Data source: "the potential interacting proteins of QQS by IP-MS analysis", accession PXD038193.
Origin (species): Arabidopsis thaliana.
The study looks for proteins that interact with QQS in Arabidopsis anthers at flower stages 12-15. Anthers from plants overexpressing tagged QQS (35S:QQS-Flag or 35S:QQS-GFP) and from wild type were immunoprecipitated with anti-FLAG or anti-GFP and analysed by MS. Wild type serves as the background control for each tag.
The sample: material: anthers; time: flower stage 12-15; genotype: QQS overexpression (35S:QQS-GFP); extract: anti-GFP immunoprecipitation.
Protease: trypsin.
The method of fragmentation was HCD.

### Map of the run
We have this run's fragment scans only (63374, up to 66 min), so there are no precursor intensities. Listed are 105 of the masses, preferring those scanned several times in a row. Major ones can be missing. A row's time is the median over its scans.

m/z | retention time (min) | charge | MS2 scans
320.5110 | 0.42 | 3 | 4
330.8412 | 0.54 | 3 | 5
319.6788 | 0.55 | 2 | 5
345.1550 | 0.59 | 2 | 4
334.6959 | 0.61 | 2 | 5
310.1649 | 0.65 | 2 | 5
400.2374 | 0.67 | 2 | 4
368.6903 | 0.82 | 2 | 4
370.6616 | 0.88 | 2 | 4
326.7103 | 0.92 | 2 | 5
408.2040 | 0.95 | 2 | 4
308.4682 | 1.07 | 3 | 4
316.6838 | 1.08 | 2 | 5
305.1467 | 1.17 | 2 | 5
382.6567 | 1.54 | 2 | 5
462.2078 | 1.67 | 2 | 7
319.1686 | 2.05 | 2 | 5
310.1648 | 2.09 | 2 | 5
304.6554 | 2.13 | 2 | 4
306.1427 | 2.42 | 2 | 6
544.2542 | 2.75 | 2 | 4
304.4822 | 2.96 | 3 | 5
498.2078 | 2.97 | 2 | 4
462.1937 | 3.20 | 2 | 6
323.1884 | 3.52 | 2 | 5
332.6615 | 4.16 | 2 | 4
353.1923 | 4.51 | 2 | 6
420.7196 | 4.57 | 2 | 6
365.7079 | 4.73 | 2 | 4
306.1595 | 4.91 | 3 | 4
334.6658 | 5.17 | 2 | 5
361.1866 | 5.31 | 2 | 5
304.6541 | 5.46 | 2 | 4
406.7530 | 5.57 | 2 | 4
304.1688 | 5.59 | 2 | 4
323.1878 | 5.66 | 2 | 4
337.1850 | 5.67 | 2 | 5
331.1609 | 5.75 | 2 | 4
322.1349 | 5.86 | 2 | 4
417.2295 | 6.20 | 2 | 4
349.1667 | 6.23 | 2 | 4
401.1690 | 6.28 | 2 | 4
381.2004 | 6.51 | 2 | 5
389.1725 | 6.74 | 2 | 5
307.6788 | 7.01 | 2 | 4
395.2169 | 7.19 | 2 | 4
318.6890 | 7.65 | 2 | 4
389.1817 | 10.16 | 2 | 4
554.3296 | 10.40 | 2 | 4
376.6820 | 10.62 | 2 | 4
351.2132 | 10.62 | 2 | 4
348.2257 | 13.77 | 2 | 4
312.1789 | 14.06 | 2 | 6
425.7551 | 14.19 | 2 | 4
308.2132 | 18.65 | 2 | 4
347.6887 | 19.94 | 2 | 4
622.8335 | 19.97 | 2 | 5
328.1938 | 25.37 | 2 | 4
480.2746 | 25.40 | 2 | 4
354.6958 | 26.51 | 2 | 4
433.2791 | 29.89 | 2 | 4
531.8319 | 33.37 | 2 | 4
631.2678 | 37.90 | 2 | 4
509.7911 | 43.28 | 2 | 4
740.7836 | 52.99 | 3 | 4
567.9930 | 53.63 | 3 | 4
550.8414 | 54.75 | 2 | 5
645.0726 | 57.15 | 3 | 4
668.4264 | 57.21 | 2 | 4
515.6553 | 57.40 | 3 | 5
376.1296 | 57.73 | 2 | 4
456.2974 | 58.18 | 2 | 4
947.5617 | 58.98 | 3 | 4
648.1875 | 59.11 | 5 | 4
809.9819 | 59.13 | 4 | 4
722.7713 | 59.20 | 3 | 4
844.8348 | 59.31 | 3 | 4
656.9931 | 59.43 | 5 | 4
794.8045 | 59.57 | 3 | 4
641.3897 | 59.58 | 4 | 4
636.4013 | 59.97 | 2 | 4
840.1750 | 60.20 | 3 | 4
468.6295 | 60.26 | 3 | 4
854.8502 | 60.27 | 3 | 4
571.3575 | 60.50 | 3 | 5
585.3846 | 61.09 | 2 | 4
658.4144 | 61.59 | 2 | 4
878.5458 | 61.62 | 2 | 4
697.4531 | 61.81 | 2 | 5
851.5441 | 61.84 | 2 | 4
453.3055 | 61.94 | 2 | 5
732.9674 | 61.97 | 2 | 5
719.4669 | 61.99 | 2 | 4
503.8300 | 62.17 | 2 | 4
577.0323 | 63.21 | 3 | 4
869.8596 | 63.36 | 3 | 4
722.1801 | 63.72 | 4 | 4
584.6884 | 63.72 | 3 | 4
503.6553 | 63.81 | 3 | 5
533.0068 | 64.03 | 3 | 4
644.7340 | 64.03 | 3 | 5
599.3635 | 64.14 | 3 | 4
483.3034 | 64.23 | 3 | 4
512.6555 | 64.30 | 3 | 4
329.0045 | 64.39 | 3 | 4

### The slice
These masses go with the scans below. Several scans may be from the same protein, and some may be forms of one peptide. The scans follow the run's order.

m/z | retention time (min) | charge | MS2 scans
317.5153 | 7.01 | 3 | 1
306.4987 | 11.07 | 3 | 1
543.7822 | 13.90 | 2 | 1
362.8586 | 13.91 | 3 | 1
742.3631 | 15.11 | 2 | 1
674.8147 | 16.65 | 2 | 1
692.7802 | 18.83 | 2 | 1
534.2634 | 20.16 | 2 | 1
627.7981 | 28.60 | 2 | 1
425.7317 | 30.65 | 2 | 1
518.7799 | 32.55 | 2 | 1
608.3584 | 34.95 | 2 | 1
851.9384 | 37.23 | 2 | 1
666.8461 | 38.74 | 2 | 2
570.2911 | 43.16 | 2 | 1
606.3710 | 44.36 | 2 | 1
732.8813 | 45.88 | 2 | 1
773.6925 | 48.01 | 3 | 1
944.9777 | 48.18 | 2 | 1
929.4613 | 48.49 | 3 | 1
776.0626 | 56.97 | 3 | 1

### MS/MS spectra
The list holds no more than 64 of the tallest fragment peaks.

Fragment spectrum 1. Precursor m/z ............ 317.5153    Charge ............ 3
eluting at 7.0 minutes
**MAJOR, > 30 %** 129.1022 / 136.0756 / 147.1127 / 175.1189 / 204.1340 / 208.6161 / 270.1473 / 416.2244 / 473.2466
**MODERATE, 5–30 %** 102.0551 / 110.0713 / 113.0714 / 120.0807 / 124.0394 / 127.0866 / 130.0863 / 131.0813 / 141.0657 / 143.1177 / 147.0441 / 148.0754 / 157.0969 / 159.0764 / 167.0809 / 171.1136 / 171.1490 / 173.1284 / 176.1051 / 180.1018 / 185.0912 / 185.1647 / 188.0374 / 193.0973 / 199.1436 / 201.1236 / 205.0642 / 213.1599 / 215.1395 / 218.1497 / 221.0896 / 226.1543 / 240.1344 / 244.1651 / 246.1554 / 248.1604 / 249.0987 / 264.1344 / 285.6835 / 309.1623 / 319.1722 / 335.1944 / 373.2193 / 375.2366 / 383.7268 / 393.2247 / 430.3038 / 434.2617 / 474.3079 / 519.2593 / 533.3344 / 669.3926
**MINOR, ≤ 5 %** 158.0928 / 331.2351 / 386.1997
Peak annotations: y(1) +K (147.1127) | y(2) +P (244.1651) | y(6) (669.3926) | y(7)^2+ +P (383.7268) | b(2) +PS (185.0912) | y(1)-H2O (129.1022) | y(1)-NH3 (130.0863) | y(2)-H2O (226.1543) | b(2)-H2O (167.0809) | b(3)-H2O (264.1344) | a(2) (157.0969) | imm(E) (102.0551)
Putative peptide: PSPPAEKPK
Assignment confidence: 98%
Close rivals: nothing close
From: Dihydrolipoyllysine-residue succinyltransferase component of 2-oxoglutarate dehydrogenase complex 1, mitochondrial (At5g55070, Q9FLQ4)

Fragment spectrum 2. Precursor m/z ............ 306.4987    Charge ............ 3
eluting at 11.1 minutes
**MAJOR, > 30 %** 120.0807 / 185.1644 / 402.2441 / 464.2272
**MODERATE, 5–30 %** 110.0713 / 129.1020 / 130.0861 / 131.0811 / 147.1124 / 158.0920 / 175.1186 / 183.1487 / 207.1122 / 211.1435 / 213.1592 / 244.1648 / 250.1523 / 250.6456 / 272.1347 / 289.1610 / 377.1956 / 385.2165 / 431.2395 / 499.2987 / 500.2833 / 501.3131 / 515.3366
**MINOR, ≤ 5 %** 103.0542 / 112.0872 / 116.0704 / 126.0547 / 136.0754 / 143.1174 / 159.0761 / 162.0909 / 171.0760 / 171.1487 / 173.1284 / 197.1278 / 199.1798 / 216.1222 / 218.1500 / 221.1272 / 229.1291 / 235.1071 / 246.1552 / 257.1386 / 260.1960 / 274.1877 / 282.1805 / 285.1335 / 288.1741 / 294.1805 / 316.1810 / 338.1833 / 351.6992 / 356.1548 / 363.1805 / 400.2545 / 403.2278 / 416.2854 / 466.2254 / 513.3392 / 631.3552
Peak annotations: y(1) +K (147.1124) | y(2) +F (294.1805) | y(3) +H (431.2395) | y(3)^2+ (216.1222) | y(5) +SI (631.3552) | y(5)^2+ (316.1810) | y(6)^2+ +A (351.6992) | y(1)-H2O (129.1020) | y(1)-NH3 (130.0861) | b(4)-H2O (356.1548) | imm(H) (110.0713) | imm(F) (120.0807)
Putative peptide: QSASIHFK
Assignment confidence: 95%
Close rivals: nothing close
From: Importin beta-like SAD2 homolog (At3g59020, F4J738)

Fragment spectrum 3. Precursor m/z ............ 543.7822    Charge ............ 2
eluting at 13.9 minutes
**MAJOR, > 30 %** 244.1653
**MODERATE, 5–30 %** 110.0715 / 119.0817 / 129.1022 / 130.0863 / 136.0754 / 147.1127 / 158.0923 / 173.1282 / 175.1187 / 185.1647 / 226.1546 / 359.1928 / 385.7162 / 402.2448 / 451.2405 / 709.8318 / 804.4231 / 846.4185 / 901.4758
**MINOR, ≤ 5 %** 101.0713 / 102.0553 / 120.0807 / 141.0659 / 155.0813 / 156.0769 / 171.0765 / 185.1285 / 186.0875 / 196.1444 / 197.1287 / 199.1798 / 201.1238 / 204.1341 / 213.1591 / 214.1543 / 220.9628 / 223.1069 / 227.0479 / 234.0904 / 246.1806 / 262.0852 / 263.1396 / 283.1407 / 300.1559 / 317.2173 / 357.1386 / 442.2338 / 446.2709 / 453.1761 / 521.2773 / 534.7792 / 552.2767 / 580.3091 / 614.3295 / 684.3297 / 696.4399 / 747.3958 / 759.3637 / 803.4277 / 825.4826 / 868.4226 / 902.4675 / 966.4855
Peak annotations: y(1) +K (147.1127) | y(2) +V (246.1806) | y(6) (696.4399) | y(7) +E (825.4826) | b(2) +TC[Carbamidomethyl] (262.0852) | y(1)-H2O (129.1022) | y(1)-NH3 (130.0863) | a(2) (234.0904) | p-H2O^2+ (534.7792) | imm(E) (102.0553) | imm(H) (110.0715)
Putative peptide: TC[Carbamidomethyl]ESIHIVK
Assignment confidence: 80%
Close rivals: NAPGSDVSAIR, probability 10%
From: Leucine-rich repeat and WD repeat-containing protein 1 (AT9943_LOCUS5251, A0A7G2E253), if the peptide is right

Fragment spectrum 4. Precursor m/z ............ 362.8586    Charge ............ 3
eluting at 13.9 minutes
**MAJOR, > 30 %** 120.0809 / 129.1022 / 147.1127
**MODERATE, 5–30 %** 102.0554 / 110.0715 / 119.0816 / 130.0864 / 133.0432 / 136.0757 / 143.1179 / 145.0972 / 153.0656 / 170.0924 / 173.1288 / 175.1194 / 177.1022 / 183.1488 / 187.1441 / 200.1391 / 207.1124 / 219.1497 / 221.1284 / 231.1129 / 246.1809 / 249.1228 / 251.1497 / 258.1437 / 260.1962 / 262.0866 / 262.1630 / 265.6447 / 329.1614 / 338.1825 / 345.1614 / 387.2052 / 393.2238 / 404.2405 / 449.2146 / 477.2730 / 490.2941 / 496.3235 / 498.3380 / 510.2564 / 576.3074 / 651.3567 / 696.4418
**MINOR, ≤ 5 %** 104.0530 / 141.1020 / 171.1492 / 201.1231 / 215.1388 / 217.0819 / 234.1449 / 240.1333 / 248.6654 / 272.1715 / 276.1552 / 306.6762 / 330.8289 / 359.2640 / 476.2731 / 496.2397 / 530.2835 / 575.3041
Peak annotations: y(1) +K (147.1127) | y(2) +V (246.1809) | y(3) +I (359.2640) | y(4) +H (496.3235) | y(4)^2+ (248.6654) | y(6) +SI (696.4418) | b(2) +TC[Carbamidomethyl] (262.0866) | y(1)-H2O (129.1022) | y(1)-NH3 (130.0864) | y(7)-H2O^2+ (404.2405) | int SIH (338.1825) | imm(E) (102.0554) | imm(H) (110.0715) | imm(C(cam)) (133.0432)
Putative peptide: TC[Carbamidomethyl]ESIHIVK
Assignment confidence: 99%
Close rivals: nothing close
From: Leucine-rich repeat and WD repeat-containing protein 1 (AT9943_LOCUS5251, A0A7G2E253)

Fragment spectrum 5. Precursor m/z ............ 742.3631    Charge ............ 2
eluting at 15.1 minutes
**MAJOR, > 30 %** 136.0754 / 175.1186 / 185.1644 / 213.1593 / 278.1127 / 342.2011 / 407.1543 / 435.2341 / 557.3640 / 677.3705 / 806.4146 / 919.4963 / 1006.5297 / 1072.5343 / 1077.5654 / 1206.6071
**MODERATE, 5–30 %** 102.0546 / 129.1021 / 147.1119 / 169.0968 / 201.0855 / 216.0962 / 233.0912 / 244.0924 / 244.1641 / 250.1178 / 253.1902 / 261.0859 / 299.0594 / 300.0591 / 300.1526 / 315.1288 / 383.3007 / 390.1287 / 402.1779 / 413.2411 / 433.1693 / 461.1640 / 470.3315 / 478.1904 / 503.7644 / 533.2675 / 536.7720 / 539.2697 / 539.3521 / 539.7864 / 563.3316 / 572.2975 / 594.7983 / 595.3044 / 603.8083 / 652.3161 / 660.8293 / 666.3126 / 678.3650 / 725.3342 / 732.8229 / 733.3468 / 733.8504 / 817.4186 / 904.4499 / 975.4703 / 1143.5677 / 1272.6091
Peak annotations: y(1) +R (175.1186) | y(3) +PY (435.2341) | y(4) +K (563.3316) | y(5) +N (677.3705) | y(6) +E (806.4146) | y(7) +L (919.4963) | y(8) +S (1006.5297) | y(8)^2+ (503.7644) | y(9) +A (1077.5654) | y(10) +E (1206.6071) | y(10)^2+ (603.8083) | y(11)^2+ +N (660.8293) | b(2) +YN (278.1127) | b(3) +E (407.1543) | b(4) +A (478.1904) | y(10)-H2O^2+ (594.7983) | y(11)-NH3^2+ (652.3161) | b(2)-NH3 (261.0859) | b(3)-NH3 (390.1287) | b(4)-NH3 (461.1640) | a(2) (250.1178) | p-NH3^2+ (733.8504) | int EA (201.0855) | int NE-CO (216.0962) | int NE (244.0924) | int NEA (315.1288) | imm(E) (102.0546) | imm(Y) (136.0754) | y(10)-H2O^2+ isotope (595.3044)
Putative peptide: YNEASLENKPYR
Assignment confidence: 99%
Close rivals: nothing close
From: Importin beta-like SAD2 homolog (At3g59020, F4J738)

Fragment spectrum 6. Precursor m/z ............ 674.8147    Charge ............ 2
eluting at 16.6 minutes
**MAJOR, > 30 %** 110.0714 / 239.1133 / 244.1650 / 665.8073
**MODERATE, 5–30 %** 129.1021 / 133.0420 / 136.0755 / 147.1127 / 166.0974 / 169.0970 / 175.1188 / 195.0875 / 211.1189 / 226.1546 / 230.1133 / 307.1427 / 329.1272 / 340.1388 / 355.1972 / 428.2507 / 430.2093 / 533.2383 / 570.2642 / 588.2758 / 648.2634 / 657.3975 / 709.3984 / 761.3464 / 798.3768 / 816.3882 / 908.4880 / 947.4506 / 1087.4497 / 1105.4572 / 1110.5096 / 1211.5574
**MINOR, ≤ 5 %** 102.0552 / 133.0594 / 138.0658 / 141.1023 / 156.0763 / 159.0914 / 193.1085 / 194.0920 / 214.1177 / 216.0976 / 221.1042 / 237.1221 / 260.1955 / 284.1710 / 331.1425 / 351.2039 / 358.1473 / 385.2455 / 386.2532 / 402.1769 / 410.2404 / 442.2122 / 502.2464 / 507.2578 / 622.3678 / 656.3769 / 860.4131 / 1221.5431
Peak annotations: y(1) +K (147.1127) | y(2) +P (244.1650) | y(4) +C[Carbamidomethyl]E (533.2383) | y(5) +D (648.2634) | y(6) +I (761.3464) | y(7) +V (860.4131) | y(8) +S (947.4506) | y(9) +Y (1110.5096) | y(10) +T (1211.5574) | b(2) +HT (239.1133) | b(3) +Y (402.1769) | b(5) +SV (588.2758) | b(7) +ID (816.3882) | b(9) +C[Carbamidomethyl]E (1105.4572) | y(1)-H2O (129.1021) | y(2)-H2O (226.1546) | y(3)-H2O (355.1972) | b(2)-H2O (221.1042) | b(5)-H2O (570.2642) | b(7)-H2O (798.3768) | b(9)-H2O (1087.4497) | a(2) (211.1189) | p-H2O^2+ (665.8073) | imm(E) (102.0552) | imm(H) (110.0714) | imm(C(cam)) (133.0420) | imm(Y) (136.0755)
Putative peptide: HTYSVIDC[Carbamidomethyl]EPK
Assignment confidence: 99%
Close rivals: nothing close
From: Gb|AAD26879.1 (Q9FG63)

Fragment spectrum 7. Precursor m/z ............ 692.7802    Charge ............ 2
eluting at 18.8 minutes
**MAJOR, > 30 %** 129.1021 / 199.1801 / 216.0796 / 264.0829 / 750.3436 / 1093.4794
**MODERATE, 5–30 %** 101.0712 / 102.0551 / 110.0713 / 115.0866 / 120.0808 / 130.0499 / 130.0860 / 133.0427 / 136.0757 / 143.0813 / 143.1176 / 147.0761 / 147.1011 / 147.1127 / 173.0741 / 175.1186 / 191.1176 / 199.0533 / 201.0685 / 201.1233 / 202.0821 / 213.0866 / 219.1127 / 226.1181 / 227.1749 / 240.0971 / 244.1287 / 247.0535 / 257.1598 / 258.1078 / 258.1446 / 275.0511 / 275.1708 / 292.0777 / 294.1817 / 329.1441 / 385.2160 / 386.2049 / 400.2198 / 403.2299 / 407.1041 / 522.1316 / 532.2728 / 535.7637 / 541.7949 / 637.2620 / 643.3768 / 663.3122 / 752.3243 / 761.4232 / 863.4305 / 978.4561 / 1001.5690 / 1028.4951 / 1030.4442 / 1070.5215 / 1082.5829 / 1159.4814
Peak annotations: y(1) +K (147.1127) | y(2) +Q (275.1708) | y(3) +Q (403.2299) | y(4) +E (532.2728) | y(5) +M (663.3122) | y(6) +S (750.3436) | y(7) +L (863.4305) | y(8) +D (978.4561) | y(9) +D (1093.4794) | b(2) +C[Carbamidomethyl]M (292.0777) | b(3) +D (407.1041) | b(4) +D (522.1316) | y(1)-H2O (129.1021) | y(1)-NH3 (130.0860) | y(2)-H2O (257.1598) | y(2)-NH3 (258.1446) | y(3)-H2O (385.2160) | y(3)-NH3 (386.2049) | a(1) (133.0427) | a(2) (264.0829) | imm(Q) (101.0712) | imm(E) (102.0551)
Putative peptide: C[Carbamidomethyl]MDDLSMEQQK
Assignment confidence: 99%
Close rivals: nothing close
From: Eukaryotic translation initiation factor 3 subunit H (TIF3H1, Q9C5Z2)

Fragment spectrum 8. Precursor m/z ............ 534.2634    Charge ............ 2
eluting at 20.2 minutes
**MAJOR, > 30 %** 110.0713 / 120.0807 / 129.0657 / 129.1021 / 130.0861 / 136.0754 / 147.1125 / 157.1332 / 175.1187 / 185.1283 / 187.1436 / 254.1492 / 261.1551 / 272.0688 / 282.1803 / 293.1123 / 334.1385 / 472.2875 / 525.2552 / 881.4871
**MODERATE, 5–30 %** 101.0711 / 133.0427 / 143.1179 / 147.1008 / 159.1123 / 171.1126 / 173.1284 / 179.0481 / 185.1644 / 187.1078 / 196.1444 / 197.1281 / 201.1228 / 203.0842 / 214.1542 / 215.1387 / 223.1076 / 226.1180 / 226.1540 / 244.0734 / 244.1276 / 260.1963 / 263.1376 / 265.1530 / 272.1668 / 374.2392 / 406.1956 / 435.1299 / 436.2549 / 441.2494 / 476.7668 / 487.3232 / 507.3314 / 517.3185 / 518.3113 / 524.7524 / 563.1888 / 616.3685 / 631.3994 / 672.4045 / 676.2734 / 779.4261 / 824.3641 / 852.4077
Peak annotations: y(1) +K (147.1125) | y(2) +N (261.1551) | y(3) +L (374.2392) | y(4) +L (487.3232) | y(5) +E (616.3685) | y(6) +Y (779.4261) | y(1)-H2O (129.1021) | y(1)-NH3 (130.0861) | y(2)-NH3 (244.1276) | b(2)-NH3 (272.0688) | b(3)-NH3 (435.1299) | b(4)-H2O (563.1888) | b(5)-H2O (676.2734) | a(1) (101.0711) | p-H2O^2+ (525.2552) | int YEL (406.1956) | imm(C(cam)) (133.0427) | imm(Y) (136.0754)
Putative peptide: QC[Carbamidomethyl]YELLNK
Assignment confidence: 99%
Close rivals: nothing close
From: Uncharacterized methyltransferase At1g78140, chloroplastic (At1g78140, Q8LBV4)

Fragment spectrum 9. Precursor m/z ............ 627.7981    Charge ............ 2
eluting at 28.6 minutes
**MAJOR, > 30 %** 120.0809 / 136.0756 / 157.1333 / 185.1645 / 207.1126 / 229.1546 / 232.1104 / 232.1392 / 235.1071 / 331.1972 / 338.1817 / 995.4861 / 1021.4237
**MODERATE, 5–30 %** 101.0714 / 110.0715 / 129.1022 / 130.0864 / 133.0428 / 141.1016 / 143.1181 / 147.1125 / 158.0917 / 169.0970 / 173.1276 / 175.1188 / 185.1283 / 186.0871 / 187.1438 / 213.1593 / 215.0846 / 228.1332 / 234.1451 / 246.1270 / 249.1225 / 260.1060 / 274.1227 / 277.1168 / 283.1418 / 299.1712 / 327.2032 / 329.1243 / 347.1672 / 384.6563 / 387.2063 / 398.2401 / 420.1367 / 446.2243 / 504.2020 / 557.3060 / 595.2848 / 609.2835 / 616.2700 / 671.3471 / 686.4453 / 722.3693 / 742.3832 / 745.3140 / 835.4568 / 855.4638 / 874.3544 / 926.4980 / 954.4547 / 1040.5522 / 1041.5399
Peak annotations: y(1) +K (147.1125) | y(2) +S (234.1451) | y(3) +P (331.1972) | y(4) +D (446.2243) | y(5) +Y (609.2835) | y(6) +I (722.3693) | y(7) +I (835.4568) | y(8) +C[Carbamidomethyl] (995.4861) | b(2) +C[Carbamidomethyl]V (260.1060) | b(3) +C[Carbamidomethyl] (420.1367) | y(1)-H2O (129.1022) | y(1)-NH3 (130.0864) | a(1) (133.0428) | a(2) (232.1104) | int C[Carbamidomethyl]II (387.2063) | imm(Y) (136.0756)
Putative peptide: C[Carbamidomethyl]VC[Carbamidomethyl]IIYDPSK
Assignment confidence: 99%
Close rivals: nothing close
From: Eukaryotic translation initiation factor 3 subunit H (TIF3H1, Q9C5Z2)
Likely also present: VINALANPIDGR (2+, m/z 626.86): y(1) (175.1188) | b(2) (213.1593) | y(2) (232.1392) | b(3) (327.2032) | y(3) (347.1672) | b(4) (398.2401) | y(5) (557.3060) | y(6) (671.3471) | y(7) (742.3832) | y(8) (855.4638) | y(9) (926.4980) | y(10) (1040.5522)

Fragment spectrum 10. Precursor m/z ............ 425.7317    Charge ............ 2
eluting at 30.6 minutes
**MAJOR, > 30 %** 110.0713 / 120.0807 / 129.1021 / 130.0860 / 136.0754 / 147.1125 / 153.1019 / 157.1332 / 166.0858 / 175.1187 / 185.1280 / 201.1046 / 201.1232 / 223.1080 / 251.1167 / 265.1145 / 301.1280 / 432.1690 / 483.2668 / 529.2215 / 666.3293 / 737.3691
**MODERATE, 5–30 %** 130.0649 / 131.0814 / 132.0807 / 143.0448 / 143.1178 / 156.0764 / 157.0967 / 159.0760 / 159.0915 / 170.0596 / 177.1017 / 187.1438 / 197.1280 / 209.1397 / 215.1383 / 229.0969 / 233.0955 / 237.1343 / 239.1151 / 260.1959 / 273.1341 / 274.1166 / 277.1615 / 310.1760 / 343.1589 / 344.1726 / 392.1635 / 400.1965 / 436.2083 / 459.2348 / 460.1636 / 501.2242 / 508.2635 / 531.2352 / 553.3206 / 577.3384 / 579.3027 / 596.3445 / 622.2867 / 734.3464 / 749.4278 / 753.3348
Peak annotations: y(1) +R (175.1187) | y(3) +FW (508.2635) | y(4) +A (579.3027) | y(5) +S (666.3293) | y(6) +A (737.3691) | b(2) +LA (185.1280) | y(2)-NH3 (344.1726) | a(2) (157.1332) | imm(F) (120.0807) | imm(W) (159.0915)
Putative peptide: LASAFWR
Assignment confidence: 98%
Close rivals: nothing close
From: Importin beta-like SAD2 homolog (At3g59020, F4J738)

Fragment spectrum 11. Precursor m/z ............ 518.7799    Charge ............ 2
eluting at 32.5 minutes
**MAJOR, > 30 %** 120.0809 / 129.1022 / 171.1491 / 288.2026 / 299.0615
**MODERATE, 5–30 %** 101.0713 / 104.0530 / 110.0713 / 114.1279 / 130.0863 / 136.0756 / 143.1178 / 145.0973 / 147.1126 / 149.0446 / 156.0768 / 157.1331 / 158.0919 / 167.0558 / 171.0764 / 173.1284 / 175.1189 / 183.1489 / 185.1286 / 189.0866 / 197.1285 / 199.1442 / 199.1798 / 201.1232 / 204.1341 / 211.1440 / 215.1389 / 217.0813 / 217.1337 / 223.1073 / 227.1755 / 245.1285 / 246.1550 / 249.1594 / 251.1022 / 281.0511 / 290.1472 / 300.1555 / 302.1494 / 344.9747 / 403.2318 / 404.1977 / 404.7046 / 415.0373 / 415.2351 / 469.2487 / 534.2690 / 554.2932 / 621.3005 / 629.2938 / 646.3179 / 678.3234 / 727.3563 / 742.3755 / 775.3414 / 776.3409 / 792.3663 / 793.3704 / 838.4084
Peak annotations: y(1) +K (147.1126) | y(6) (838.4084) | y(7)^2+ +V (469.2487) | b(2) +VV (199.1442) | y(1)-H2O (129.1022) | y(1)-NH3 (130.0863) | a(2) (171.1491) | imm(Y) (136.0756)
Putative peptide: VVYLDNWK
Assignment confidence: 70%
Close rivals: nothing close
From: Probable dolichyl-diphosphooligosaccharide--protein glycosyltransferase subunit 3A (OST3A, F4I8X8) (or a close relative), if the peptide is right
Likely also present: TDKPFGINGSMDLR (3+, m/z 517.59): y(1) (175.1189) | b(2) (217.0813) | y(2) (288.2026) | y(3) (403.2318) | y(4) (534.2690) | y(5) (621.3005) | b(6) (646.3179) | y(6) (678.3234) | y(7) (792.3663)

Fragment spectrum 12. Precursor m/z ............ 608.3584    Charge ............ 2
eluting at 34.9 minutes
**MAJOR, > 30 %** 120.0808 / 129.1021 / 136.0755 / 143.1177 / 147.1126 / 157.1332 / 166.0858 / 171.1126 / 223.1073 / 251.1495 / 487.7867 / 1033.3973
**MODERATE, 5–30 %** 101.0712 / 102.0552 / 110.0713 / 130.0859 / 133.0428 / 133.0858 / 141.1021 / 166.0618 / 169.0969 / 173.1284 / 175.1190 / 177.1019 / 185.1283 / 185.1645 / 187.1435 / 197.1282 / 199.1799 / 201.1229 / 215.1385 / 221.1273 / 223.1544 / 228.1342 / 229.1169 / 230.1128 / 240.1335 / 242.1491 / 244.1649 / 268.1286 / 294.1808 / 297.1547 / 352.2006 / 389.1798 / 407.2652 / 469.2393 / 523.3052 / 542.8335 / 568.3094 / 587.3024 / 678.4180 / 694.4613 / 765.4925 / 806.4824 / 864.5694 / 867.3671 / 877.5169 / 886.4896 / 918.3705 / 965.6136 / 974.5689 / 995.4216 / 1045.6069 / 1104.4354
Peak annotations: y(1) +K (147.1126) | y(2) +F (294.1808) | y(3) +L (407.2652) | y(6) +TAV (678.4180) | y(7) +Q (806.4824) | y(8) +A (877.5169) | y(9) +P (974.5689) | y(9)^2+ (487.7867) | y(10) +A (1045.6069) | y(10)^2+ (523.3052) | b(2) +VA (171.1126) | b(3) +A (242.1491) | y(1)-H2O (129.1021) | y(1)-NH3 (130.0859) | a(2) (143.1177) | int AAP (240.1335) | int PAQ (297.1547) | int PAQTA (469.2393) | int PAQTAV (568.3094) | imm(Q) (101.0712) | imm(F) (120.0808)
Putative peptide: VAAPAQTAVLFK
Assignment confidence: 99%
Close rivals: nothing close
From: DExH-box ATP-dependent RNA helicase DExH7, chloroplastic (At1g58060, F4I9Q5)

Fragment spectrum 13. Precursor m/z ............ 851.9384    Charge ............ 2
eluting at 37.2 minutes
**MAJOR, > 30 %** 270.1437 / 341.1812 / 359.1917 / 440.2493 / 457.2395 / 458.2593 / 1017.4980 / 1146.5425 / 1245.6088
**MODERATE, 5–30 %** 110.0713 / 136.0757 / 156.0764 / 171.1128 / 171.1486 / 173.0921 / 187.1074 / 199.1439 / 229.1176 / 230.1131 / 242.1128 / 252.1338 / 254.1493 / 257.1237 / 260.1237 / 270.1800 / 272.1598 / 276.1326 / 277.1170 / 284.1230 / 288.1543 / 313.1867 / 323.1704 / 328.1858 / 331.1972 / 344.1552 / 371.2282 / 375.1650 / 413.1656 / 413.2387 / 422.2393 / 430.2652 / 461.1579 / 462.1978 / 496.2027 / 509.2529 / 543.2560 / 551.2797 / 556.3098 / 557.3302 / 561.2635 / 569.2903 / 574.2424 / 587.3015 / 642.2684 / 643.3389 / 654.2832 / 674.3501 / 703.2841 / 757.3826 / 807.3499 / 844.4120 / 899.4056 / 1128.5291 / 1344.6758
Peak annotations: no ion series assigned
Putative peptide: no peptide assigned

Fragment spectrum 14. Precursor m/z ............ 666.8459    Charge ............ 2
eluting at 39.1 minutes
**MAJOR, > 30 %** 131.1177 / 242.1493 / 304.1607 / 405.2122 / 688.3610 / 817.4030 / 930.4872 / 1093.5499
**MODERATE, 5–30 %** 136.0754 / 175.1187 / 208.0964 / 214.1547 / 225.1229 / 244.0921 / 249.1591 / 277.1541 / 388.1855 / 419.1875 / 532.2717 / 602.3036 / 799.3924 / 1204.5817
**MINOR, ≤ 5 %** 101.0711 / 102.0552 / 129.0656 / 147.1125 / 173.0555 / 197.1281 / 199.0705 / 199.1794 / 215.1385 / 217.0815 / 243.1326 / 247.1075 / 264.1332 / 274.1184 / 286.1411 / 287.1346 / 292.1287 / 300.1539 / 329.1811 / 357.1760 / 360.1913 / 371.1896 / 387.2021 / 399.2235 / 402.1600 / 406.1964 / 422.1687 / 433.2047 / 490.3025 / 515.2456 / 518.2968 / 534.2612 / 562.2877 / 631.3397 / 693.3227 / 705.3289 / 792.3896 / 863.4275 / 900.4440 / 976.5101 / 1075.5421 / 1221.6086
Peak annotations: y(1) +K (147.1125) | y(3) +C[Carbamidomethyl]D (422.1687) | y(6) +GTL (693.3227) | y(7) +V (792.3896) | y(8) +A (863.4275) | y(9) +L (976.5101) | b(2) +DG (173.0555) | b(3) +A (244.0921) | b(4) +L (357.1760) | y(7)-NH3^2+ (388.1855) | a(4) (329.1811)
Putative peptide: DGALLAVGTLC[Carbamidomethyl]DK
Assignment confidence: 90%
Close rivals: nothing close
From: Importin beta-like SAD2 homolog (At3g59020, F4J738)

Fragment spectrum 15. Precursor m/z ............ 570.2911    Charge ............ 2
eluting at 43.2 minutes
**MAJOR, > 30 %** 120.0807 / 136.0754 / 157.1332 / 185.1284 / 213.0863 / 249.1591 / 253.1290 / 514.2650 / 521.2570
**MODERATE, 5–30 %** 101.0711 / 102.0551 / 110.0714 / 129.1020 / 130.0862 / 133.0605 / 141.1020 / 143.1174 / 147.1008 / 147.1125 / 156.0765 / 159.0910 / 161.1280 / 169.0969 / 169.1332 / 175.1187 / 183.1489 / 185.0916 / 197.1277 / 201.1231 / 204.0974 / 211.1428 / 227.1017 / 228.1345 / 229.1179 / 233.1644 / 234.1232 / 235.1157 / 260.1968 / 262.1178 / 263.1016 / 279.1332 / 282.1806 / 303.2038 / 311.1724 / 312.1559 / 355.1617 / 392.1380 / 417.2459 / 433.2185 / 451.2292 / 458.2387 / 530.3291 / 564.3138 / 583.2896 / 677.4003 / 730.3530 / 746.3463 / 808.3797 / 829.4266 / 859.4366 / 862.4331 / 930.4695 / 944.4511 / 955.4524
Peak annotations: y(1) +H (156.0765) | y(2) +P (253.1290) | y(4) +PT (451.2292) | y(5) +L (564.3138) | y(7) +DE (808.3797) | y(8) +F (955.4524) | b(2) +AL (185.1284) | y(4)-H2O (433.2185) | a(2) (157.1332) | imm(E) (102.0551) | imm(H) (110.0714) | imm(F) (120.0807)
Putative peptide: ALFDELPTPH
Assignment confidence: 99%
Close rivals: nothing close
From: 6,7-dimethyl-8-ribityllumazine synthase (At3g32930, Q9LHC4)

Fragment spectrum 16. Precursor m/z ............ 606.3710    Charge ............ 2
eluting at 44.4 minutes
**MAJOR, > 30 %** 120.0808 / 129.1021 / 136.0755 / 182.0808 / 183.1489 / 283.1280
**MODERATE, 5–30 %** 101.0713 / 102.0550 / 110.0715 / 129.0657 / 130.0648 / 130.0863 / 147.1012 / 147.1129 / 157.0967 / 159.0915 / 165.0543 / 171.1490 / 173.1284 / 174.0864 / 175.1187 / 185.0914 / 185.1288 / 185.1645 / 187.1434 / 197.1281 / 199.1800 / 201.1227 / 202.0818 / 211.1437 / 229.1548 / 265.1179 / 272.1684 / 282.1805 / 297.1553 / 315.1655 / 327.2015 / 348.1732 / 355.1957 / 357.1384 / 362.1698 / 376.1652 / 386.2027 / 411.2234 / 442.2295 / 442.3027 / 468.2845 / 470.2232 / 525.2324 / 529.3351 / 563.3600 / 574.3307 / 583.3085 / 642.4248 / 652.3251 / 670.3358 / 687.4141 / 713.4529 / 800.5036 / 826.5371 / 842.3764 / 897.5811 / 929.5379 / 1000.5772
Peak annotations: y(1) +K (147.1129) | y(4) +PVV (442.3027) | y(5) +S (529.3351) | y(6) +L (642.4248) | y(7) +A (713.4529) | y(8) +L (826.5371) | y(9) +A (897.5811) | b(2) +NS (202.0818) | b(3) +L (315.1655) | b(4) +A (386.2027) | y(1)-H2O (129.1021) | y(1)-NH3 (130.0863) | y(2)-NH3 (229.1548) | b(3)-H2O (297.1553) | a(2) (174.0864)
Putative peptide: NSLALALSPVVK
Assignment confidence: 99%
Close rivals: nothing close
From: Zeta-carotene desaturase, chloroplastic/chromoplastic (ZDS1, Q38893)

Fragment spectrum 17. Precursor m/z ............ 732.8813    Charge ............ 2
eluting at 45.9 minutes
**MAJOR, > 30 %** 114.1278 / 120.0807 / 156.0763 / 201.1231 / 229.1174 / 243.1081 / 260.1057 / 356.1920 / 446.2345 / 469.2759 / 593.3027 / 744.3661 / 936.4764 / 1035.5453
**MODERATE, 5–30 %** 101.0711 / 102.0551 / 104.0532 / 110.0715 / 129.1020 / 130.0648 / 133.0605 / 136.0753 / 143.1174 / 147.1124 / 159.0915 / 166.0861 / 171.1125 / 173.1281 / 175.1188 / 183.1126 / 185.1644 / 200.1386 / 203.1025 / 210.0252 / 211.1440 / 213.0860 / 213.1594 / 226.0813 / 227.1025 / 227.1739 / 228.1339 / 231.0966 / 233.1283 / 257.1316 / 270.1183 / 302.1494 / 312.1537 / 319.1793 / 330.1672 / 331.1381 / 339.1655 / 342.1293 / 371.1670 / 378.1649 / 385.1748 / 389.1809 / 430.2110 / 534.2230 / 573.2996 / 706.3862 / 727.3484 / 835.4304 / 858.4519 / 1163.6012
Peak annotations: y(1) +R (175.1188) | y(4) +PSS (446.2345) | y(5) +F (593.3027) | y(6) +L (706.3862) | y(7) +E (835.4304) | y(8) +T (936.4764) | y(9) +V (1035.5453) | y(10) +Q (1163.6012) | b(2) +VA (171.1125) | b(3) +M (302.1494) | b(4) +Q (430.2110) | y(10)-H2O^2+ (573.2996) | a(2) (143.1174) | int VTE-H2O (312.1537) | int VTE (330.1672) | imm(Q) (101.0711) | imm(E) (102.0551) | imm(M) (104.0532) | imm(F) (120.0807)
Putative peptide: VAMQVTELFPSSR
Assignment confidence: 99%
Close rivals: nothing close
From: Zeta-carotene desaturase, chloroplastic/chromoplastic (ZDS1, Q38893)

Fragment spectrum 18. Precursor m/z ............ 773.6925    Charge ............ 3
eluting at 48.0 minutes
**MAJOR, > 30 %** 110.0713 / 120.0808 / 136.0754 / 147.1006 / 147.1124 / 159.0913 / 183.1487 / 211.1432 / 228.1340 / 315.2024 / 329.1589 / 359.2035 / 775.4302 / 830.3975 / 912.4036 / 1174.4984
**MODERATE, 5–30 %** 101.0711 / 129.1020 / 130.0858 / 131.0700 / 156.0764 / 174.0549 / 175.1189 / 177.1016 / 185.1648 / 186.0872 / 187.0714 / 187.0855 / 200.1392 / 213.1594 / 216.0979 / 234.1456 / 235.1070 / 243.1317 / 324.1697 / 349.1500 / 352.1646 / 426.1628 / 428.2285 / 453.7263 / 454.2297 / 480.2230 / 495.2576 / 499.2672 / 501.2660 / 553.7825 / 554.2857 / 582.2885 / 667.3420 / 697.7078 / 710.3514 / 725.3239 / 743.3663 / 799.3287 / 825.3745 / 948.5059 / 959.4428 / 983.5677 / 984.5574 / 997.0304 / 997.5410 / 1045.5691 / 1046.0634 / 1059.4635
Peak annotations: y(1) +K (147.1124) | y(2) +S (234.1456) | y(4) +NF (495.2576) | y(5) +S (582.2885) | y(6) +Q (710.3514) | y(7) +D (825.3745) | y(8) +S (912.4036) | y(9) +F (1059.4635) | y(10) +D (1174.4984) | b(3) +AAW (329.1589) | b(4) +V (428.2285) | b(5) +A (499.2672) | y(1)-H2O (129.1020) | y(1)-NH3 (130.0858) | int VAG (228.1340) | int GQY (349.1500) | imm(Q) (101.0711) | imm(F) (120.0808) | imm(Y) (136.0754) | imm(W) (159.0913)
Putative peptide: AAWVAGQYANIDFSDQSNFSK
Assignment confidence: 99%
Close rivals: nothing close
From: Importin beta-like SAD2 homolog (At3g59020, F4J738)
Likely also present: M[Oxidation]GINPIMMSAGELESGNAGEPAK (3+, m/z 774.02): y(3) (315.2024) | y(5) (501.2660) | y(8) (743.3663) | y(9) (830.3975) | y(10) (959.4428)

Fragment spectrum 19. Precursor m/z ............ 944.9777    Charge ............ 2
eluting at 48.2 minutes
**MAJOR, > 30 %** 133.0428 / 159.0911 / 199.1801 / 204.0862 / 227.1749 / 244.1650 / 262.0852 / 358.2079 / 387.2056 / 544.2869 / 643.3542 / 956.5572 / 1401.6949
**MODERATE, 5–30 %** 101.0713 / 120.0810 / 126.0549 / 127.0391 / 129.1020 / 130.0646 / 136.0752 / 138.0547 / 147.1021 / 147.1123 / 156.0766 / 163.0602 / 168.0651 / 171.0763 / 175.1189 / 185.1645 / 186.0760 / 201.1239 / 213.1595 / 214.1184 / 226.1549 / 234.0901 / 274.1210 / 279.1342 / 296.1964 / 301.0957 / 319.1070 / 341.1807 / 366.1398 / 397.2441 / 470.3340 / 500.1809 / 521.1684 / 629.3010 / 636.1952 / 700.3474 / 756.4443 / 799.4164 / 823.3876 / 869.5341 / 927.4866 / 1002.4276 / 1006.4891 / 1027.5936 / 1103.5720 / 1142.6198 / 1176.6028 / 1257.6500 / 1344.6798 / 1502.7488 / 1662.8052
Peak annotations: y(1) +K (147.1123) | y(2) +P (244.1650) | y(3) +N (358.2079) | y(4) +W (544.2869) | y(5) +V (643.3542) | y(6) +I (756.4443) | y(7) +L (869.5341) | y(8) +S (956.5572) | y(9) +A (1027.5936) | y(10) +D (1142.6198) | y(11) +D (1257.6500) | y(12) +S (1344.6798) | y(13) +G (1401.6949) | y(14) +T (1502.7488) | b(2) +LI (227.1749) | b(3) +C[Carbamidomethyl] (387.2056) | y(1)-H2O (129.1020) | y(2)-H2O (226.1549) | y(3)-NH3 (341.1807) | y(15)-NH3^2+ (823.3876) | b(10)-H2O (1002.4276) | a(2) (199.1801) | int IV-CO (185.1645) | int SL (201.1239) | int IV (213.1595) | int C[Carbamidomethyl]T-CO (234.0901) | int C[Carbamidomethyl]T (262.0852) | int IC[Carbamidomethyl] (274.1210) | int C[Carbamidomethyl]TG-H2O (301.0957) | int C[Carbamidomethyl]TG (319.1070) | imm(C(cam)) (133.0428) | imm(W) (159.0911)
Putative peptide: LIC[Carbamidomethyl]TGSDDASLIVWNPK
Assignment confidence: 99%
Close rivals: nothing close
From: Leucine-rich repeat and WD repeat-containing protein 1 (AT9943_LOCUS5251, A0A7G2E253)

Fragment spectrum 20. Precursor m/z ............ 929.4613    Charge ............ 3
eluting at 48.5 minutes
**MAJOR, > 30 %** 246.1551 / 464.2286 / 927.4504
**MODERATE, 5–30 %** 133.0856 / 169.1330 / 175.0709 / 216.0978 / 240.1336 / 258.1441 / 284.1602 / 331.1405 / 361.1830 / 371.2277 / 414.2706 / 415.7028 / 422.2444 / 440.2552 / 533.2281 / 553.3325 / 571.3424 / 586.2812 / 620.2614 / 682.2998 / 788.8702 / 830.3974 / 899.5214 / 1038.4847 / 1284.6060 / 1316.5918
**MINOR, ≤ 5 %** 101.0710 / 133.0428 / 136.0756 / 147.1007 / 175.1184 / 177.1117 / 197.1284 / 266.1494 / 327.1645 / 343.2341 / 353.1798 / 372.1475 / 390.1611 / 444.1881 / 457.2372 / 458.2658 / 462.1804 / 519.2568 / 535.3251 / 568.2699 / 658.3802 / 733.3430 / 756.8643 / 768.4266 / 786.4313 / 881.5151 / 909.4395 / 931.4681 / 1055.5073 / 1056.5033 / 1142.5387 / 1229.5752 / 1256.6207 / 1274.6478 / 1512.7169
Peak annotations: y(1) +R (175.1184) | y(2) +A (246.1551) | y(3) +D (361.1830) | y(5) +GD (533.2281) | y(6) +S (620.2614) | y(7) +L (733.3430) | y(8) +P (830.3974) | y(8)^2+ (415.7028) | y(9) +P (927.4504) | y(9)^2+ (464.2286) | y(10) +Q (1055.5073) | y(11) +S (1142.5387) | y(12) +S (1229.5752) | y(13) +S (1316.5918) | y(15) +PV (1512.7169) | y(15)^2+ (756.8643) | b(3) +ASV (258.1441) | b(4) +L (371.2277) | b(6) +SL (571.3424) | b(7) +S (658.3802) | b(8) +Q (786.4313) | b(9) +L (899.5214) | b(12) +QC[Carbamidomethyl]S (1274.6478) | y(9)-H2O (909.4395) | y(10)-NH3 (1038.4847) | y(10)-H2O^2+ (519.2568) | b(3)-H2O (240.1336) | b(6)-H2O (553.3325) | b(8)-H2O (768.4266) | b(9)-H2O (881.5151) | b(12)-H2O (1256.6207) | a(4) (343.2341) | int PV-CO (169.1330) | int SS (175.0709) | int PV (197.1284) | int SQ (216.0978) | int SPV-H2O (266.1494) | int SPV (284.1602) | int SSSQ (390.1611) | int C[Carbamidomethyl]SPV (444.1881) | int SQLQ (457.2372) | int PVSSSQ (586.2812) | imm(Q) (101.0710) | imm(C(cam)) (133.0428) | y(10) isotope (1056.5033)
Putative peptide: ASVLSLSQLQC[Carbamidomethyl]SPVSSSQPPLSGDDAR
Assignment confidence: 99%
Close rivals: nothing close
From: Probable pterin-4-alpha-carbinolamine dehydratase, chloroplastic (ATP1, Q9LU63)

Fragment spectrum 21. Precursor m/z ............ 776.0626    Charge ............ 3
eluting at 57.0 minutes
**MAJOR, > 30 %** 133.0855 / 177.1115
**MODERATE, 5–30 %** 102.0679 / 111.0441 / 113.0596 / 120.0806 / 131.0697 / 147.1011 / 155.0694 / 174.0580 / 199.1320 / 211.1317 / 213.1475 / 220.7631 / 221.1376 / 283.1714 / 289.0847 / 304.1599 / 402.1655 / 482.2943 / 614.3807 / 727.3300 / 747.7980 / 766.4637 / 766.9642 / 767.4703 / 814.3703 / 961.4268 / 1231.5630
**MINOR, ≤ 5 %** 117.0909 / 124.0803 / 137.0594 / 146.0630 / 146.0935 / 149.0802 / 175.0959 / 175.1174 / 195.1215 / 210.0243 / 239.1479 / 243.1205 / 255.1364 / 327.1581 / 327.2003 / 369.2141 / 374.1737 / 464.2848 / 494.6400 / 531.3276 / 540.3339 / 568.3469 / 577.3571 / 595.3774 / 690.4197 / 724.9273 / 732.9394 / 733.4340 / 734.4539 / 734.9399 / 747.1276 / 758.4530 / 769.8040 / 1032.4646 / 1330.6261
Peak annotations: y(1) +R (175.1174) | y(2) +E (304.1599) | y(6) (727.3300) | y(7) +S (814.3703) | y(8) +F (961.4268) | y(9) +A (1032.4646) | y(12) +GAA (1231.5630) | y(13) +V (1330.6261) | b(1) +[Acetyl]-M (174.0580) | b(2) +D (289.0847) | b(3) +L (402.1655) | a(1) (146.0630) | a(3) (374.1737) | imm(F) (120.0806)
Putative peptide: [Acetyl]-MDLPSLALIVGAAAFSPNPDER
Assignment confidence: 99%
Close rivals: nothing close
From: Importin beta-like SAD2 homolog (At3g59020, F4J738)

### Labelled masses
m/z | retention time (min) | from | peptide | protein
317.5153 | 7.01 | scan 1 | PSPPAEKPK | At5g55070
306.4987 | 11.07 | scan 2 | QSASIHFK | At3g59020
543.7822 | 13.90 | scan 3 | TC[Carbamidomethyl]ESIHIVK (uncertain) | Leucine-rich repeat and WD repeat-containing protein 1 (A0A7G2E253), if the peptide is right
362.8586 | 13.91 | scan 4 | TC[Carbamidomethyl]ESIHIVK | Leucine-rich repeat and WD repeat-containing protein 1 (A0A7G2E253)
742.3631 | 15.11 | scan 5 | YNEASLENKPYR | At3g59020
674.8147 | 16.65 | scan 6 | HTYSVIDC[Carbamidomethyl]EPK | Gb|AAD26879.1 (Q9FG63)
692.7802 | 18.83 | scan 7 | C[Carbamidomethyl]MDDLSMEQQK | TIF3H1
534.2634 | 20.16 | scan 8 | QC[Carbamidomethyl]YELLNK | At1g78140
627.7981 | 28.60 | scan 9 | C[Carbamidomethyl]VC[Carbamidomethyl]IIYDPSK | TIF3H1
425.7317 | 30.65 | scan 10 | LASAFWR | At3g59020
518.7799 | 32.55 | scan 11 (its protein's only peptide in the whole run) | VVYLDNWK (uncertain) | OST3A (or a close relative), if the peptide is right (rests on one peptide)
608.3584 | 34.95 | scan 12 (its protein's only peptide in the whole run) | VAAPAQTAVLFK | At1g58060 (rests on one peptide)
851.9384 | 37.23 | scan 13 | no label | -
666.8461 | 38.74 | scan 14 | DGALLAVGTLC[Carbamidomethyl]DK | At3g59020
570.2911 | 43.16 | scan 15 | ALFDELPTPH | 6,7-dimethyl-8-ribityllumazine synthase (Q9LHC4)
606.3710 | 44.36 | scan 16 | NSLALALSPVVK | ZDS1
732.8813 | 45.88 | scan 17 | VAMQVTELFPSSR | ZDS1
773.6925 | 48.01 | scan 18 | AAWVAGQYANIDFSDQSNFSK | At3g59020
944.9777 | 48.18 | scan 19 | LIC[Carbamidomethyl]TGSDDASLIVWNPK | Leucine-rich repeat and WD repeat-containing protein 1 (A0A7G2E253)
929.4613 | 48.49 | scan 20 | ASVLSLSQLQC[Carbamidomethyl]SPVSSSQPPLSGDDAR | ATP1
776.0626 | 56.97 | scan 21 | [Acetyl]-MDLPSLALIVGAAAFSPNPDER | At3g59020

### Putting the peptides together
- Scans 2, 5, 10, 14, 18 and 21: 6 peptides of Importin beta-like SAD2 homolog (At3g59020, F4J738). These scans cover residues 1-22, 57-64, 420-431, 434-446, 480-500 and 586-592 of its 1030 residues.
- Scans 4 and 19: 2 peptides of Leucine-rich repeat and WD repeat-containing protein 1 (AT9943_LOCUS5251, A0A7G2E253). These scans cover residues 794-819 of its 990 residues. Scan 3 may belong here too.
- Scans 7 and 9: 2 peptides of Eukaryotic translation initiation factor 3 subunit H (TIF3H1, Q9C5Z2). These scans cover residues 132-141 and 235-245 of its 337 residues.
- Scans 16 and 17: 2 peptides of Zeta-carotene desaturase, chloroplastic/chromoplastic (ZDS1, Q38893). These scans cover residues 182-193 and 452-464 of its 558 residues.